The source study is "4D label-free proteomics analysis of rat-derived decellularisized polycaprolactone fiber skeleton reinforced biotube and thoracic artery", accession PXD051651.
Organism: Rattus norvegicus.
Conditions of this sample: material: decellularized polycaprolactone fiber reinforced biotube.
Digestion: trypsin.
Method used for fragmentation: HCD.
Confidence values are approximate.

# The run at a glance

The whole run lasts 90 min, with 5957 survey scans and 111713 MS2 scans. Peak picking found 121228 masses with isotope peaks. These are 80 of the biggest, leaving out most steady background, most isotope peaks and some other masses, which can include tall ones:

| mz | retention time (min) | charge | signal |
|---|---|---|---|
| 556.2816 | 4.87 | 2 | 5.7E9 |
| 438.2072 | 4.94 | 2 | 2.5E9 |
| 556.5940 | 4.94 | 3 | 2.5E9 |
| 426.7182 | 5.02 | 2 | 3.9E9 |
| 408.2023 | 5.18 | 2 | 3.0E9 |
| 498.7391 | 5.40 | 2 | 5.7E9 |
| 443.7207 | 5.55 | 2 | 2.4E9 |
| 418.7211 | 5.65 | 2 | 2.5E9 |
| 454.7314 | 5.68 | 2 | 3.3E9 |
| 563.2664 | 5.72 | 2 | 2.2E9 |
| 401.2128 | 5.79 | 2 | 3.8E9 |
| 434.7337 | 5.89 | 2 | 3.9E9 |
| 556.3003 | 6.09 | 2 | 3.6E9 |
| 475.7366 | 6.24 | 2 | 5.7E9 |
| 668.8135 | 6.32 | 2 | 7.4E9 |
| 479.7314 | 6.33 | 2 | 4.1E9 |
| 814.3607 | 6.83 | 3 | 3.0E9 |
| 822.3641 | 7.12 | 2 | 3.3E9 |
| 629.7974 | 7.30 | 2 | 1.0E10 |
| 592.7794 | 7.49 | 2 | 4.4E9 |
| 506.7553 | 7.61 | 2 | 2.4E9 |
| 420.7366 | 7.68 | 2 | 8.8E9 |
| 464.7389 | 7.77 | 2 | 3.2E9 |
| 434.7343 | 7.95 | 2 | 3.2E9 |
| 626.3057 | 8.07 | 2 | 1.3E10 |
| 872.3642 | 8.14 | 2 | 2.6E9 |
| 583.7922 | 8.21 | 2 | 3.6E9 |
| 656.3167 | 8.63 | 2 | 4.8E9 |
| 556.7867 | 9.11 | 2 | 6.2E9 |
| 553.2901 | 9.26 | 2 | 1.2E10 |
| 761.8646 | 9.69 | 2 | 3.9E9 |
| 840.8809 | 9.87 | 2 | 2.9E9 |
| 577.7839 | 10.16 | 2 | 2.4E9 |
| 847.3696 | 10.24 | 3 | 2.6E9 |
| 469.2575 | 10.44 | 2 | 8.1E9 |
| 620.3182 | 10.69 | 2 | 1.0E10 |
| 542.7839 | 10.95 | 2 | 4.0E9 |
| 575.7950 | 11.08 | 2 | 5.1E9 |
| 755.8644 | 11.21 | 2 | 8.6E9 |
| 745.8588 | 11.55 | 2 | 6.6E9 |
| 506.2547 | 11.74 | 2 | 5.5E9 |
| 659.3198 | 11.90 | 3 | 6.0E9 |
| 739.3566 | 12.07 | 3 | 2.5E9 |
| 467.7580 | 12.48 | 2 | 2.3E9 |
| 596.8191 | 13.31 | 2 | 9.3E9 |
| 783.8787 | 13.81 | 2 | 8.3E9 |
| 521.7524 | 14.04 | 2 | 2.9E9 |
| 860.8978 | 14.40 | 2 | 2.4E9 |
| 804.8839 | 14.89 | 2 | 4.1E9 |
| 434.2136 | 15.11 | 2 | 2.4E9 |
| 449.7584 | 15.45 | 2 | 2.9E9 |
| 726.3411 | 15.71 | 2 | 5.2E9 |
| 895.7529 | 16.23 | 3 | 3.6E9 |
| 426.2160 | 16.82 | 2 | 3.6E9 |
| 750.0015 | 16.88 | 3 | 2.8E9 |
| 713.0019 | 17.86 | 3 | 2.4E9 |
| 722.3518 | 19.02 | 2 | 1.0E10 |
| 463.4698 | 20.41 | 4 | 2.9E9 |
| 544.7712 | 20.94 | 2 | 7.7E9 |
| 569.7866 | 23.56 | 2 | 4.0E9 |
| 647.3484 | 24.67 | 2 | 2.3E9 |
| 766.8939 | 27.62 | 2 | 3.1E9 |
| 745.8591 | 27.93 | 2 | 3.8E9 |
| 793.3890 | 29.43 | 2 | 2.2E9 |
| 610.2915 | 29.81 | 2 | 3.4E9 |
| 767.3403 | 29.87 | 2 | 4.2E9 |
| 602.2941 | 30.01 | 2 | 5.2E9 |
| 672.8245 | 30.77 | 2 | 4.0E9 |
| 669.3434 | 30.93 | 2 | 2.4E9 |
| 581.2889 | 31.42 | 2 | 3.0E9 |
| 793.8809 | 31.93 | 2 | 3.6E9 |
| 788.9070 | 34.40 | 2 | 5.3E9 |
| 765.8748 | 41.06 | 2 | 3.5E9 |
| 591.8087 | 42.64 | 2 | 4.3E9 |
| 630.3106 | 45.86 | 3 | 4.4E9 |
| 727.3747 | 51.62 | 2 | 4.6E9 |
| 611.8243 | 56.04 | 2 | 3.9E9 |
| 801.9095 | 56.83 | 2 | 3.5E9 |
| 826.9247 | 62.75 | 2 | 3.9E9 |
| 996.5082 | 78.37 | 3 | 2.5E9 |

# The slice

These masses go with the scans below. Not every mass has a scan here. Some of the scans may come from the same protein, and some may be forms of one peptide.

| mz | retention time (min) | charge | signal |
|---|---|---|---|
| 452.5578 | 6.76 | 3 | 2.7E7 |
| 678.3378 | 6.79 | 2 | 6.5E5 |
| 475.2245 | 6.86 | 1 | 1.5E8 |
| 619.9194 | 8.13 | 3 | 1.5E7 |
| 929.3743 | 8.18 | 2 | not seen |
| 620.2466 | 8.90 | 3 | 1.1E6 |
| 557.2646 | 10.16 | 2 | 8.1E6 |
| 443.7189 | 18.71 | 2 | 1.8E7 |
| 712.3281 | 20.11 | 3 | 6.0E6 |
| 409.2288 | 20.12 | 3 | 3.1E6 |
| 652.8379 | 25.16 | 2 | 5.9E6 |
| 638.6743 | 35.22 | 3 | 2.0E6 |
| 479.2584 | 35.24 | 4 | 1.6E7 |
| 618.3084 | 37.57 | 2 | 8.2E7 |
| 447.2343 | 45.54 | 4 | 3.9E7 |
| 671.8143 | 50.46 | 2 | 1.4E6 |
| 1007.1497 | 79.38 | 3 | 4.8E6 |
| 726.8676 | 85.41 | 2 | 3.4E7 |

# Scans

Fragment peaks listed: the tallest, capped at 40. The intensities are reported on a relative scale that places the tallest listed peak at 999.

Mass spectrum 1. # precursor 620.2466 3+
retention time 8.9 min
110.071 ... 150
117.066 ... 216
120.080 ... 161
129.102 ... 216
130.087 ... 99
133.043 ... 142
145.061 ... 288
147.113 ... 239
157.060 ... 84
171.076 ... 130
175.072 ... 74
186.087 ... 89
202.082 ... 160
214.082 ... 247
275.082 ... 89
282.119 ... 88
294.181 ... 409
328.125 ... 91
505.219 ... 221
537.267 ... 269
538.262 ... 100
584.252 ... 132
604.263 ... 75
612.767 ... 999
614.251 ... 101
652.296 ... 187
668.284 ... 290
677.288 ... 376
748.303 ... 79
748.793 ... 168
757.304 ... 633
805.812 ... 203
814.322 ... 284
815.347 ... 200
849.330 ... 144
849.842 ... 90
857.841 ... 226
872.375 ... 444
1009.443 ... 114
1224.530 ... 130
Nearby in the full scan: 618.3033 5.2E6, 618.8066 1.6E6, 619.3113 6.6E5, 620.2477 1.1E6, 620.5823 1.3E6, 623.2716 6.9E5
Proposed peptide: GSSNC(cam)EGGTHGYN(deam)NEFK [0.95]
Explained peaks: 147.113 -> y1 +K, 294.181 -> y2 +F, 537.267 -> y4 +NE, 652.296 -> y5 +N(deam), 815.347 -> y6 +Y, 872.375 -> y7 +G, 1009.443 -> y8 +H, 505.219 -> y8 2+, 584.252 -> y10 2+ +GT, 1224.530 -> y11 +G, 612.767 -> y11 2+, 677.288 -> y12 2+ +E, 757.304 -> y13 2+ +C(cam), 814.322 -> y14 2+ +N, 857.841 -> y15 2+ +S, 145.061 -> b2 +GS, 129.102 -> y1-H2O, 130.087 -> y1-NH3, 668.284 -> y12-H2O 2+, 748.303 -> y13-H2O 2+, 748.793 -> y13-NH3 2+, 805.812 -> y14-NH3 2+, 849.330 -> y15-NH3 2+, 214.082 -> b3-H2O, 328.125 -> b4-H2O, 117.066 -> a2, 614.251 -> precursor-H2O 3+, 157.060 -> internal SS-H2O, 175.072 -> internal SS, 202.082 -> internal SN, 275.082 -> internal NC(cam), 110.071 -> imm H, 120.080 -> imm F, 133.043 -> imm C(cam)

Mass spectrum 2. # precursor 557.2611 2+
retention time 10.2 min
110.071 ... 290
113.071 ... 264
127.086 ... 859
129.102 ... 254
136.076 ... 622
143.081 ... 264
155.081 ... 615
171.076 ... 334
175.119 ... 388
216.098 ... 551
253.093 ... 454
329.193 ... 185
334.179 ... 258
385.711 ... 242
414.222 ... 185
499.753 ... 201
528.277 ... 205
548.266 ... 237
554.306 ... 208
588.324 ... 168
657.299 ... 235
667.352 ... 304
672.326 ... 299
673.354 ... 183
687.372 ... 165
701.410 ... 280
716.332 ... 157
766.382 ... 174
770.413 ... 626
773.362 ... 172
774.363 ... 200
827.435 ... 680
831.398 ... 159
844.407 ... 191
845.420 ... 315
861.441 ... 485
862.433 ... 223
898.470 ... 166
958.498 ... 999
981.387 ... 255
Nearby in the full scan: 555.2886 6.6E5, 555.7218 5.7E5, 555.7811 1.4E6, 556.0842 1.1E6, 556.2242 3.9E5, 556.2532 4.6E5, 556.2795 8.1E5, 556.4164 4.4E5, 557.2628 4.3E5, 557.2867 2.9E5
Proposed peptide: DHC(cam)LLYHR [0.90]
Explained peaks: 175.119 -> y1 +R, 588.324 -> y4 +LYH, 701.410 -> y5 +L, 861.441 -> y6 +C(cam), 499.753 -> y7 2+ +H, 253.093 -> b2 +DH, 844.407 -> y6-NH3, 548.266 -> precursor-H2O 2+, 110.071 -> imm H, 136.076 -> imm Y

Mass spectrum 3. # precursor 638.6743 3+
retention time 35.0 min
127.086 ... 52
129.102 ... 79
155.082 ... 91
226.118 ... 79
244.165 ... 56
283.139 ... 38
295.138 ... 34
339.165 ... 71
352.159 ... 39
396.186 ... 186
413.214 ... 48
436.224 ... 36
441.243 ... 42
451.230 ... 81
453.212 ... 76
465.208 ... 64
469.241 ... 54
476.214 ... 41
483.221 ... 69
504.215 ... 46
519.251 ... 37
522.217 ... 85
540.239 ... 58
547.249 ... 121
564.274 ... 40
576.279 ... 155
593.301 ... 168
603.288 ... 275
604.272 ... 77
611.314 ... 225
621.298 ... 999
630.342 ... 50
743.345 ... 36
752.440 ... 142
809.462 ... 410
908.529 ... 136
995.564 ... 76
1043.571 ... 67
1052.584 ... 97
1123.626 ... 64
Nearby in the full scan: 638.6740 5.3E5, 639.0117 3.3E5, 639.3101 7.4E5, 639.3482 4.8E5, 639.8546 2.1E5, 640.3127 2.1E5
Proposed peptide: KSDQHFKPYLTPDLPK [0.60]
Explained peaks: 244.165 -> y2 +PK, 1043.571 -> y9, 743.345 -> b6, 436.224 -> b7 2+ +K, 129.102 -> y1-H2O

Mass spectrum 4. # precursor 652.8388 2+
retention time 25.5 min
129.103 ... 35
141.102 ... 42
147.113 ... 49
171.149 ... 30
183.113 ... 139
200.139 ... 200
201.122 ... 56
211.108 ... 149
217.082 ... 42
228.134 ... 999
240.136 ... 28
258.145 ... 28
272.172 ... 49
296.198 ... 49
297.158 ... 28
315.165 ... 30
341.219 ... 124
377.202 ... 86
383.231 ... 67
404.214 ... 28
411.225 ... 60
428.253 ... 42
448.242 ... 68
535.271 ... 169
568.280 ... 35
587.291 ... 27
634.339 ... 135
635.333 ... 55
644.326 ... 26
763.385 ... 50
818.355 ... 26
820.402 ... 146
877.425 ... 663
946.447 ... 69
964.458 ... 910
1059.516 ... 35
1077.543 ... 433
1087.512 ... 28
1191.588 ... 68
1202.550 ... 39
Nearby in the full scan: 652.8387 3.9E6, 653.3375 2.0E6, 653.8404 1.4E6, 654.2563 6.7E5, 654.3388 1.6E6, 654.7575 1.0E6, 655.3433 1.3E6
Proposed peptide: LNLSGGEVSATEK [0.99]
Explained peaks: 147.113 -> y1 +K, 377.202 -> y3 +TE, 448.242 -> y4 +A, 535.271 -> y5 +S, 634.339 -> y6 +V, 763.385 -> y7 +E, 820.402 -> y8 +G, 877.425 -> y9 +G, 964.458 -> y10 +S, 1077.543 -> y11 +L, 1191.588 -> y12 +N, 228.134 -> b2 +LN, 341.219 -> b3 +L, 428.253 -> b4 +S, 129.103 -> y1-H2O, 258.145 -> y2-H2O, 946.447 -> y10-H2O, 587.291 -> y12-H2O 2+, 211.108 -> b2-NH3, 411.225 -> b4-NH3, 200.139 -> a2, 644.326 -> precursor-NH3 2+, 183.113 -> internal LS-H2O, 201.122 -> internal LS, 297.158 -> internal NLS-H2O, 315.165 -> internal NLS

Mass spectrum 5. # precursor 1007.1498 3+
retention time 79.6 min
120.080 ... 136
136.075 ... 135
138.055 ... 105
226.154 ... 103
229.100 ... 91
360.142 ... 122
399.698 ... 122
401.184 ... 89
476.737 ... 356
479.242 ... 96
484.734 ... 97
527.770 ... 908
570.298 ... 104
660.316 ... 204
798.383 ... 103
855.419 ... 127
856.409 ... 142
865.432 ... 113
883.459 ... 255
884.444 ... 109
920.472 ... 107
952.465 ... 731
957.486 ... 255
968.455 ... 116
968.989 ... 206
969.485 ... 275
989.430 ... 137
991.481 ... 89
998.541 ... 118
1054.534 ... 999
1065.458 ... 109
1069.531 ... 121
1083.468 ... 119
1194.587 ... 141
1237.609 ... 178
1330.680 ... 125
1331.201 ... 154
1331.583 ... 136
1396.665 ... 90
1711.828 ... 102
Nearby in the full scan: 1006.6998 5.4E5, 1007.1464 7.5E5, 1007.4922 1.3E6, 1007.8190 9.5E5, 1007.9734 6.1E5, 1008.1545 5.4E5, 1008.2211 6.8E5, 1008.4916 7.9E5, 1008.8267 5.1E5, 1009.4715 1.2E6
Proposed peptide: MPMWSSYTVPKPGDTSSLPPTVPDC(cam)LR [0.90]
Explained peaks: 660.316 -> y5, 957.486 -> y8 +PTV, 479.242 -> y8 2+, 1054.534 -> y9 +P, 527.770 -> y9 2+, 1711.828 -> y16, 856.409 -> y16 2+, 920.472 -> y17 2+ +K, 968.989 -> y18 2+ +P, 1237.609 -> y23 2+, 1330.680 -> y24 2+ +W, 229.100 -> b2 +MP, 360.142 -> b3 +M, 1083.468 -> b9, 1065.458 -> b9-H2O, 226.154 -> internal PK, 136.075 -> imm Y, 969.485 -> y18 2+ M+1

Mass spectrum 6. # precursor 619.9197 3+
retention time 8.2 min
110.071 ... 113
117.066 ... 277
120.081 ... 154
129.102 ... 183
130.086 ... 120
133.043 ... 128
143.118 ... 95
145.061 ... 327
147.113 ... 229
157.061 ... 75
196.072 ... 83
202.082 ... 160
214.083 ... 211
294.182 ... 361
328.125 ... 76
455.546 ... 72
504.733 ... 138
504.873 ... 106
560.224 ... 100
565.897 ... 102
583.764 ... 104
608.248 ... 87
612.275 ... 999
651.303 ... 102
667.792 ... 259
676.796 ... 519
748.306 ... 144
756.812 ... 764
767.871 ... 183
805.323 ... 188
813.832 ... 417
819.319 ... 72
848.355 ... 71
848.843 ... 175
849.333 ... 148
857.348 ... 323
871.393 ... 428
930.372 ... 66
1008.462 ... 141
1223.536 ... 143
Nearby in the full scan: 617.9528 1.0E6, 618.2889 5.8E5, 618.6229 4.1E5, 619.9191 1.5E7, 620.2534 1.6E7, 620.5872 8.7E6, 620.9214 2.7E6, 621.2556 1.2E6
Against scan 1, this peptide measures about 0.98 Da lighter. Recurring here: that scan's b2, y1 and y2. Shifted by that mass, divided by the ion's charge: scan 1's y5 to 651.303, y7 to 871.393, y8 2+ to 504.733, y10 2+ to 583.764, y11 to 1223.536.
Proposed peptide: GSSNC(cam)EGGTHGYNNEFK [0.99]
Explained peaks: 147.113 -> y1 +K, 294.182 -> y2 +F, 651.303 -> y5 +NNE, 871.393 -> y7 +GY, 504.733 -> y8 2+ +H, 583.764 -> y10 2+ +GT, 1223.536 -> y11 +G, 612.275 -> y11 2+, 676.796 -> y12 2+ +E, 756.812 -> y13 2+ +C(cam), 813.832 -> y14 2+ +N, 857.348 -> y15 2+ +S, 145.061 -> b2 +GS, 129.102 -> y1-H2O, 130.086 -> y1-NH3, 667.792 -> y12-H2O 2+, 805.323 -> y14-NH3 2+, 848.843 -> y15-NH3 2+, 214.083 -> b3-H2O, 328.125 -> b4-H2O, 117.066 -> a2, 202.082 -> internal SN, 110.071 -> imm H, 120.081 -> imm F, 133.043 -> imm C(cam)

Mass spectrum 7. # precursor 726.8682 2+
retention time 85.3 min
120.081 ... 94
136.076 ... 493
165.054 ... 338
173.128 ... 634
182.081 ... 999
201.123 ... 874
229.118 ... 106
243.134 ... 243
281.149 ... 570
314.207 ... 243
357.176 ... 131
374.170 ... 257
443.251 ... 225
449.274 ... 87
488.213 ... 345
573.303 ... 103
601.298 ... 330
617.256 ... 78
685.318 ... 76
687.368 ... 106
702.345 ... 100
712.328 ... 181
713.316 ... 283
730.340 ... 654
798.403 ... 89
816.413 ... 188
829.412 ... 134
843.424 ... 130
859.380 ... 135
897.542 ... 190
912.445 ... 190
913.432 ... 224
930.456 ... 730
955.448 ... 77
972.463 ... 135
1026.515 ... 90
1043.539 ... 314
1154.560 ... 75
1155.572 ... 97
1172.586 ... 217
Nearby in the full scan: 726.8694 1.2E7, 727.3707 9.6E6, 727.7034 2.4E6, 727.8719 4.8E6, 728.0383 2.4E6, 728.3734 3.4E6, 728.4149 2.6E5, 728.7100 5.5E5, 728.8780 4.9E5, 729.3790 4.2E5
Proposed peptide: TVIEPFENIEVY [0.99]
Explained peaks: 182.081 -> y1 +Y, 281.149 -> y2 +V, 913.432 -> y7, 201.123 -> b2 +TV, 314.207 -> b3 +I, 443.251 -> b4 +E, 687.368 -> b6 +PF, 816.413 -> b7 +E, 930.456 -> b8 +N, 1043.539 -> b9 +I, 1172.586 -> b10 +E, 798.403 -> b7-H2O, 912.445 -> b8-H2O, 1026.515 -> b9-NH3, 173.128 -> a2, 229.118 -> internal EV, 243.134 -> internal IE, 357.176 -> internal ENI, 374.170 -> internal EPF, 488.213 -> internal PFEN, 601.298 -> internal PFENI, 730.340 -> internal PFENIE, 120.081 -> imm F, 136.076 -> imm Y

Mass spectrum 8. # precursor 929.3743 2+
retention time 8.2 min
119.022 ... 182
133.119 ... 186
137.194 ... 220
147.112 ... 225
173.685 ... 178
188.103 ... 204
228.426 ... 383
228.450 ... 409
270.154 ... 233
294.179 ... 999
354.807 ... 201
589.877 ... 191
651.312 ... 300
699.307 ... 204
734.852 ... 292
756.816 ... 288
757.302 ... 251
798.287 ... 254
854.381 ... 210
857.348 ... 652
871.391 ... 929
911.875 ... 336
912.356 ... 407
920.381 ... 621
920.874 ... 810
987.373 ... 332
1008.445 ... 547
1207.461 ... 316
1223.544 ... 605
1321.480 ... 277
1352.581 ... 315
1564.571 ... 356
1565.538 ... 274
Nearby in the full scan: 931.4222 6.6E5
The same neutral mass as scan 6, at another charge and at about the same time. Shared peaks include scan 6's y1, y2, y5, y7, y11, y13 2+ and y15 2+.
Proposed peptide: GSSNC(cam)EGGTHGYNNEFK [0.99]
Explained peaks: 147.112 -> y1 +K, 294.179 -> y2 +F, 651.312 -> y5 +NNE, 871.391 -> y7 +GY, 1008.445 -> y8 +H, 1223.544 -> y11 +GGT, 1352.581 -> y12 +E, 756.816 -> y13 2+ +C(cam), 857.348 -> y15 2+ +SN, 987.373 -> b10, 1207.461 -> b12 +GY, 1321.480 -> b13 +N, 1564.571 -> b15 +NE, 920.381 -> precursor-H2O 2+, 920.874 -> precursor-NH3 2+

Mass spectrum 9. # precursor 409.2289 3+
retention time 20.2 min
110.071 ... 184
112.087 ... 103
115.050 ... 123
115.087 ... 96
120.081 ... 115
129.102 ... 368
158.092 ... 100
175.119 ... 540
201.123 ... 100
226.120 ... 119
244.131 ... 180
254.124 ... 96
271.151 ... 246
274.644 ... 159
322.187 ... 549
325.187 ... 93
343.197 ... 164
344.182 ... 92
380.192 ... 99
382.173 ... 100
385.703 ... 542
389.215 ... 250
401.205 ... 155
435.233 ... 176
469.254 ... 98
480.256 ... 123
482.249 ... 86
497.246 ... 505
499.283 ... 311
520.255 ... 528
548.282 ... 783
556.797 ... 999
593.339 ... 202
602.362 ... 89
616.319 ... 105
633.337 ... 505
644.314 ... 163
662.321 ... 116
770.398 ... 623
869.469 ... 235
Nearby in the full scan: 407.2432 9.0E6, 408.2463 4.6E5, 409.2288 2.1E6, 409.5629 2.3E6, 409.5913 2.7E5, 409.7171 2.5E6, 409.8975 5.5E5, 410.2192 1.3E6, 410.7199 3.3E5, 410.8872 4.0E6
Proposed peptide: IDKVHLMVDR [0.99]
Explained peaks: 175.119 -> y1 +R, 389.215 -> y3 +VD, 520.255 -> y4 +M, 633.337 -> y5 +L, 770.398 -> y6 +H, 385.703 -> y6 2+, 869.469 -> y7 +V, 435.233 -> y7 2+, 499.283 -> y8 2+ +K, 556.797 -> y9 2+ +D, 593.339 -> b5, 158.092 -> y1-NH3, 616.319 -> y5-NH3, 548.282 -> y9-NH3 2+, 201.123 -> a2, 244.131 -> internal DK, 343.197 -> internal DKV, 480.256 -> internal DKVH, 110.071 -> imm H, 112.087 -> imm R-NH3

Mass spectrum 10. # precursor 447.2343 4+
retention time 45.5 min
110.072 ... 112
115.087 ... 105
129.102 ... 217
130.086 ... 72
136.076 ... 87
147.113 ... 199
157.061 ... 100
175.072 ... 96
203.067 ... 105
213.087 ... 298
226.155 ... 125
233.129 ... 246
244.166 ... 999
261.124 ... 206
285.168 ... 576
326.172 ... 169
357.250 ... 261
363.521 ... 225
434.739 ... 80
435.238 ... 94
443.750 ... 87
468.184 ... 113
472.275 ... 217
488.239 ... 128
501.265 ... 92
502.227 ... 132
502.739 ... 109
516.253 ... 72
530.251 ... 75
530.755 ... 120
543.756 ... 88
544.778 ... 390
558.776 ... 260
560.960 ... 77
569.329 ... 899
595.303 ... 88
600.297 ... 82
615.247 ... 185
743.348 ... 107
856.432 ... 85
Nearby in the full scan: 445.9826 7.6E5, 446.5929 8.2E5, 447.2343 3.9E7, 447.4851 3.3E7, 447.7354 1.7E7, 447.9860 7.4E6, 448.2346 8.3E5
Proposed peptide: SDQHFKPYLTPDLPK [0.99]
Explained peaks: 147.113 -> y1 +K, 244.166 -> y2 +P, 357.250 -> y3 +L, 472.275 -> y4 +D, 569.329 -> y5 +P, 285.168 -> y5 2+, 203.067 -> b2 +SD, 468.184 -> b4 +QH, 615.247 -> b5 +F, 743.348 -> b6 +K, 558.776 -> b9 2+ +PYL, 129.102 -> y1-H2O, 130.086 -> y1-NH3, 226.155 -> y2-H2O, 600.297 -> b10-H2O 2+, 175.072 -> a2, 213.087 -> internal PD, 233.129 -> internal PY-CO, 261.124 -> internal PY, 326.172 -> internal PDL, 110.072 -> imm H, 136.076 -> imm Y

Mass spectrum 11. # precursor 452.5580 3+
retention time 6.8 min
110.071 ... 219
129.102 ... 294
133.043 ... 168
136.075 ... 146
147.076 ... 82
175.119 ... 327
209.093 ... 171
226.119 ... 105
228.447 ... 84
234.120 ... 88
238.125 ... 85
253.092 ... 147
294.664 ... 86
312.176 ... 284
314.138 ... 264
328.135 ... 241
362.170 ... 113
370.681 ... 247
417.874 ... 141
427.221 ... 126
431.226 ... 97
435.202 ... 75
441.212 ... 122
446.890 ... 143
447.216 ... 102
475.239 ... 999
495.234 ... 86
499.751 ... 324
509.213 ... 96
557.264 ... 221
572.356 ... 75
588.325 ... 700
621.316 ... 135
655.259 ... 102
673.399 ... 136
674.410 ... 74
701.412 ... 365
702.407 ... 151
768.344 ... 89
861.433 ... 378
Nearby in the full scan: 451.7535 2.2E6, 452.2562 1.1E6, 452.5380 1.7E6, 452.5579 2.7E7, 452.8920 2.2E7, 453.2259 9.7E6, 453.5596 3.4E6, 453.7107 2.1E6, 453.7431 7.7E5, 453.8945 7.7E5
Relative to scan 2, this peptide measures about 242.14 Da heavier. Shared peaks include that scan's y1, y4, y5, y6 and y7 2+. Moved by the same mass: scan 2's b2 to 495.234 (b4 here).
Proposed peptide: NKDHC(cam)LLYHR [0.99]
Explained peaks: 175.119 -> y1 +R, 312.176 -> y2 +H, 475.239 -> y3 +Y, 238.125 -> y3 2+, 588.325 -> y4 +L, 294.664 -> y4 2+, 701.412 -> y5 +L, 861.433 -> y6 +C(cam), 431.226 -> y6 2+, 499.751 -> y7 2+ +H, 557.264 -> y8 2+ +D, 621.316 -> y9 2+ +K, 495.234 -> b4, 655.259 -> b5 +C(cam), 328.135 -> b5 2+, 768.344 -> b6 +L, 441.212 -> b7 2+ +L, 226.119 -> b2-NH3, 446.890 -> precursor-NH3 3+, 253.092 -> internal DH, 110.071 -> imm H, 133.043 -> imm C(cam), 136.075 -> imm Y

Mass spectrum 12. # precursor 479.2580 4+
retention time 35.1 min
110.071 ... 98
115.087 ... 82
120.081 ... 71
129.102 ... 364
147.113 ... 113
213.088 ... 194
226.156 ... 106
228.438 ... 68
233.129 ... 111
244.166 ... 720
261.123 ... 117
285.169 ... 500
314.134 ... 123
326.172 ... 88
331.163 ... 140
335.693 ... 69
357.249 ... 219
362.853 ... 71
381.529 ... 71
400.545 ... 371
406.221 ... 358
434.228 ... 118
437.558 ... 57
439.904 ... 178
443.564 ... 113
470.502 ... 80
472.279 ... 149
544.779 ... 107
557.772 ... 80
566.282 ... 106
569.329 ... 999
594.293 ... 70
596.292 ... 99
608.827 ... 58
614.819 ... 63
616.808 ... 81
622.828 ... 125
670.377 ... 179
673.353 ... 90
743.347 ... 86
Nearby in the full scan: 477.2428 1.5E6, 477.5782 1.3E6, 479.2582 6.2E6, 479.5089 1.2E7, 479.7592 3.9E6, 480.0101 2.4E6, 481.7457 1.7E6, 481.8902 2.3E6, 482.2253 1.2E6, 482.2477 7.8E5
Against scan 10, this peptide measures about 128.09 Da heavier. The peaks in common include that scan's y1, y2, y3, y4, y5 and y5 2+. Shifted by that mass, divided by the ion's charge: that scan's b2 to 331.163 (b3 here), b5 to 743.347 (b6 here), b9 2+ to 622.828 (b10 2+ here).
Proposed peptide: KSDQHFKPYLTPDLPK [0.99]
Explained peaks: 147.113 -> y1 +K, 244.166 -> y2 +P, 357.249 -> y3 +L, 472.279 -> y4 +D, 569.329 -> y5 +P, 285.169 -> y5 2+, 670.377 -> y6 +T, 335.693 -> y6 2+, 331.163 -> b3 +KSD, 743.347 -> b6 +QHF, 566.282 -> b9 2+ +KPY, 622.828 -> b10 2+ +L, 673.353 -> b11 2+ +T, 129.102 -> y1-H2O, 226.156 -> y2-H2O, 314.134 -> b3-NH3, 557.772 -> b9-NH3 2+, 213.088 -> internal PD, 233.129 -> internal PY-CO, 261.123 -> internal PY, 326.172 -> internal PDL, 110.071 -> imm H, 120.081 -> imm F

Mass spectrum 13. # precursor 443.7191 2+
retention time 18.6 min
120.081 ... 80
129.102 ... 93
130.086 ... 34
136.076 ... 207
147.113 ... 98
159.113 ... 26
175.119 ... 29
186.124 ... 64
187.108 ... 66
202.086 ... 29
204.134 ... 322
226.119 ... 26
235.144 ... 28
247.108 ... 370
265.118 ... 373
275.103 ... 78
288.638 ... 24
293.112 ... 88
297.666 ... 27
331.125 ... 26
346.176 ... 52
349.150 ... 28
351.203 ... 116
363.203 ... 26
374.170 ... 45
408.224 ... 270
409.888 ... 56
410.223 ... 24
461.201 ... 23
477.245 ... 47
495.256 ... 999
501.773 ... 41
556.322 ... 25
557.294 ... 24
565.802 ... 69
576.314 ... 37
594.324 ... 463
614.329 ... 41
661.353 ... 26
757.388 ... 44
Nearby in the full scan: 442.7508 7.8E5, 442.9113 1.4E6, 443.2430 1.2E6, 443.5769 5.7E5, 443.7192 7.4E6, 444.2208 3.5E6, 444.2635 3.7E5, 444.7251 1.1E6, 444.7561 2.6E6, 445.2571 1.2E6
Proposed peptide: EYVSGFGK [0.99]
Explained peaks: 147.113 -> y1 +K, 204.134 -> y2 +G, 351.203 -> y3 +F, 408.224 -> y4 +G, 495.256 -> y5 +S, 594.324 -> y6 +V, 297.666 -> y6 2+, 757.388 -> y7 +Y, 293.112 -> b2 +EY, 129.102 -> y1-H2O, 130.086 -> y1-NH3, 186.124 -> y2-H2O, 187.108 -> y2-NH3, 477.245 -> y5-H2O, 576.314 -> y6-H2O, 275.103 -> b2-H2O, 374.170 -> b3-H2O, 461.201 -> b4-H2O, 265.118 -> a2, 349.150 -> internal SGFG, 120.081 -> imm F, 136.076 -> imm Y

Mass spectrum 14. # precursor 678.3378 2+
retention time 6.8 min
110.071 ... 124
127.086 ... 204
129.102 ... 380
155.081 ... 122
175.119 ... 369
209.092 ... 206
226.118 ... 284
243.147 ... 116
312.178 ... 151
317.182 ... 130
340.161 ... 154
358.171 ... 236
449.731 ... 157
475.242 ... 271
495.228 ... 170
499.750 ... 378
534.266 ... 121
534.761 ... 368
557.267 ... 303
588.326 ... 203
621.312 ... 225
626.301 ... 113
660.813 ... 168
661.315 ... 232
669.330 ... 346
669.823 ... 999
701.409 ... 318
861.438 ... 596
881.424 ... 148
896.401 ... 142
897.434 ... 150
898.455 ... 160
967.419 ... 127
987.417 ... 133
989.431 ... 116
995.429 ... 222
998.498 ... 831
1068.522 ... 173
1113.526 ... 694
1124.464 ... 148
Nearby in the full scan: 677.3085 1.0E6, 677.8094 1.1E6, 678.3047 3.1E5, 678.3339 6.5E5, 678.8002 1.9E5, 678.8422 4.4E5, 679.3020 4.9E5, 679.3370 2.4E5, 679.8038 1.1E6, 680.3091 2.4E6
The same neutral mass as scan 11, at another charge and at about the same time. Recurring here: that scan's y2, y3, y4, y5, y6, y7 2+, y8 2+ and y9 2+.
Proposed peptide: NKDHC(cam)LLYHR [0.99]
Explained peaks: 175.119 -> y1 +R, 312.178 -> y2 +H, 475.242 -> y3 +Y, 588.326 -> y4 +L, 701.409 -> y5 +L, 861.438 -> y6 +C(cam), 998.498 -> y7 +H, 499.750 -> y7 2+, 1113.526 -> y8 +D, 557.267 -> y8 2+, 621.312 -> y9 2+ +K, 243.147 -> b2 +NK, 358.171 -> b3 +D, 495.228 -> b4 +H, 881.424 -> b7 +C(cam)LL, 226.118 -> b2-NH3, 340.161 -> b3-H2O, 669.330 -> precursor-H2O 2+, 669.823 -> precursor-NH3 2+, 110.071 -> imm H

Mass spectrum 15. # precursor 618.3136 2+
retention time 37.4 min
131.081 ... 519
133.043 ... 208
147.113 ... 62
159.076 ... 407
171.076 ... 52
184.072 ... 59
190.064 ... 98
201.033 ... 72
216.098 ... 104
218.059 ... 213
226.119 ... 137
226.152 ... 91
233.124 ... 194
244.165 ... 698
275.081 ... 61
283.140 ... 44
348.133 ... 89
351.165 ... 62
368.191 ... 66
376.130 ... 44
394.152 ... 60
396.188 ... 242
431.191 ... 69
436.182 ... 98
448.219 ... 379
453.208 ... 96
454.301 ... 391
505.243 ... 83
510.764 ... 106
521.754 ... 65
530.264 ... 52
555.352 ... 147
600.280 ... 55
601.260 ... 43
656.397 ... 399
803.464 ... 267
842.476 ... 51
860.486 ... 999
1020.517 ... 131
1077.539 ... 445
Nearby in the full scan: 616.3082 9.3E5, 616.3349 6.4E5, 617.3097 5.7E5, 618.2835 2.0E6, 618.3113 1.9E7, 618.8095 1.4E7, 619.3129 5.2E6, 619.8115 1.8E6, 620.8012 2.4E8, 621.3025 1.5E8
Proposed peptide: SAGC(cam)GFTTPLPK [0.90]
Explained peaks: 147.113 -> y1 +K, 244.165 -> y2 +P, 454.301 -> y4 +PL, 555.352 -> y5 +T, 656.397 -> y6 +T, 803.464 -> y7 +F, 860.486 -> y8 +G, 1020.517 -> y9 +C(cam), 510.764 -> y9 2+, 1077.539 -> y10 +G, 159.076 -> b2 +SA, 216.098 -> b3 +G, 376.130 -> b4 +C(cam), 226.152 -> y2-H2O, 842.476 -> y8-H2O, 530.264 -> y10-H2O 2+, 131.081 -> a2, 348.133 -> a4, 190.064 -> internal GC(cam)-CO, 218.059 -> internal GC(cam), 275.081 -> internal GC(cam)G, 133.043 -> imm C(cam)

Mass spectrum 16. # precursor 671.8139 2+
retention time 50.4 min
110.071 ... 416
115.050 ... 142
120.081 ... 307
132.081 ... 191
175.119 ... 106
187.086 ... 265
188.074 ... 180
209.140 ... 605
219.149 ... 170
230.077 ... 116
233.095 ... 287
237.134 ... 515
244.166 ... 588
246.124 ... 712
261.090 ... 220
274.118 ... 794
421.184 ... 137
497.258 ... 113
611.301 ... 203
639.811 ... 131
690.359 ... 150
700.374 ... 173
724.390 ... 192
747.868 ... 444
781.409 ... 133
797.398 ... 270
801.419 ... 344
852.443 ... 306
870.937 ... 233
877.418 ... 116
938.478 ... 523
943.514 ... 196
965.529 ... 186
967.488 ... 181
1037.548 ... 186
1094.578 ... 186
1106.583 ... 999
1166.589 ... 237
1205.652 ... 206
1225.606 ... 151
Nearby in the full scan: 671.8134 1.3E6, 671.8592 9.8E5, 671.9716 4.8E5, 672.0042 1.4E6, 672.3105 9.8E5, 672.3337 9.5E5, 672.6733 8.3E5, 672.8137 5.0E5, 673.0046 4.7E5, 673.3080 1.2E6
Proposed peptide: MPM(ox)WSSYTVPK [0.35] or M(ox)PMWSSYTVPK [0.15] or MP(ox)MWSSYTVPK [0.05]
Explained peaks (best match): 244.166 -> y2 +PK, 781.409 -> y7, 967.488 -> y8 +W, 639.811 -> precursor-CH4SO 2+

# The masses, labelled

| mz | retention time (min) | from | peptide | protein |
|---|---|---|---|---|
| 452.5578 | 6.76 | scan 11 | NKDHC(cam)LLYHR | Enpp3 |
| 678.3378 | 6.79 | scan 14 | NKDHC(cam)LLYHR | Enpp3 |
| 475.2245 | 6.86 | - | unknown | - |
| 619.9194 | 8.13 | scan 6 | GSSNC(cam)EGGTHGYNNEFK | Enpp3 |
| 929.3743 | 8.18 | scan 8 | GSSNC(cam)EGGTHGYNNEFK | Enpp3 |
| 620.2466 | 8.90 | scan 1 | GSSNC(cam)EGGTHGYN(deam)NEFK | Enpp3 |
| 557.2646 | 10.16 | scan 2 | DHC(cam)LLYHR | Enpp3 |
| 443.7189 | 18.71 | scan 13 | EYVSGFGK | Enpp3 |
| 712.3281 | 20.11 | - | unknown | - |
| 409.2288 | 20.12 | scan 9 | IDKVHLMVDR | Enpp3 |
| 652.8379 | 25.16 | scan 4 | LNLSGGEVSATEK | Enpp3 |
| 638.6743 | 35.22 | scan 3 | KSDQHFKPYLTPDLPK (uncertain) | Enpp3, if the peptide is right |
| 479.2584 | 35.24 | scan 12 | KSDQHFKPYLTPDLPK | Enpp3 |
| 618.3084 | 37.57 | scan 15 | SAGC(cam)GFTTPLPK | Enpp3 |
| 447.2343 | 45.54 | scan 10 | SDQHFKPYLTPDLPK | Enpp3 |
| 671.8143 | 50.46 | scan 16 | MPM(ox)WSSYTVPK (only a guess) | Enpp3, if the peptide is right |
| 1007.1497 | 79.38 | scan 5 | MPMWSSYTVPKPGDTSSLPPTVPDC(cam)LR | Enpp3 |
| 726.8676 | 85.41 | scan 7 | TVIEPFENIEVY | Enpp3 |

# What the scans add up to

- Scans 1, 2, 4, 5, 6, 7, 8, 9, 10, 11, 12, 13, 14 and 15: 11 peptides of Ectonucleotide pyrophosphatase/phosphodiesterase family member 3 (Enpp3, P97675). These scans cover residues 431-446, 456-465, 474-490, 507-518, 559-570, 593-605, 619-636 and 640-666 of its 875 residues. Scans 3 and 16 may belong here too.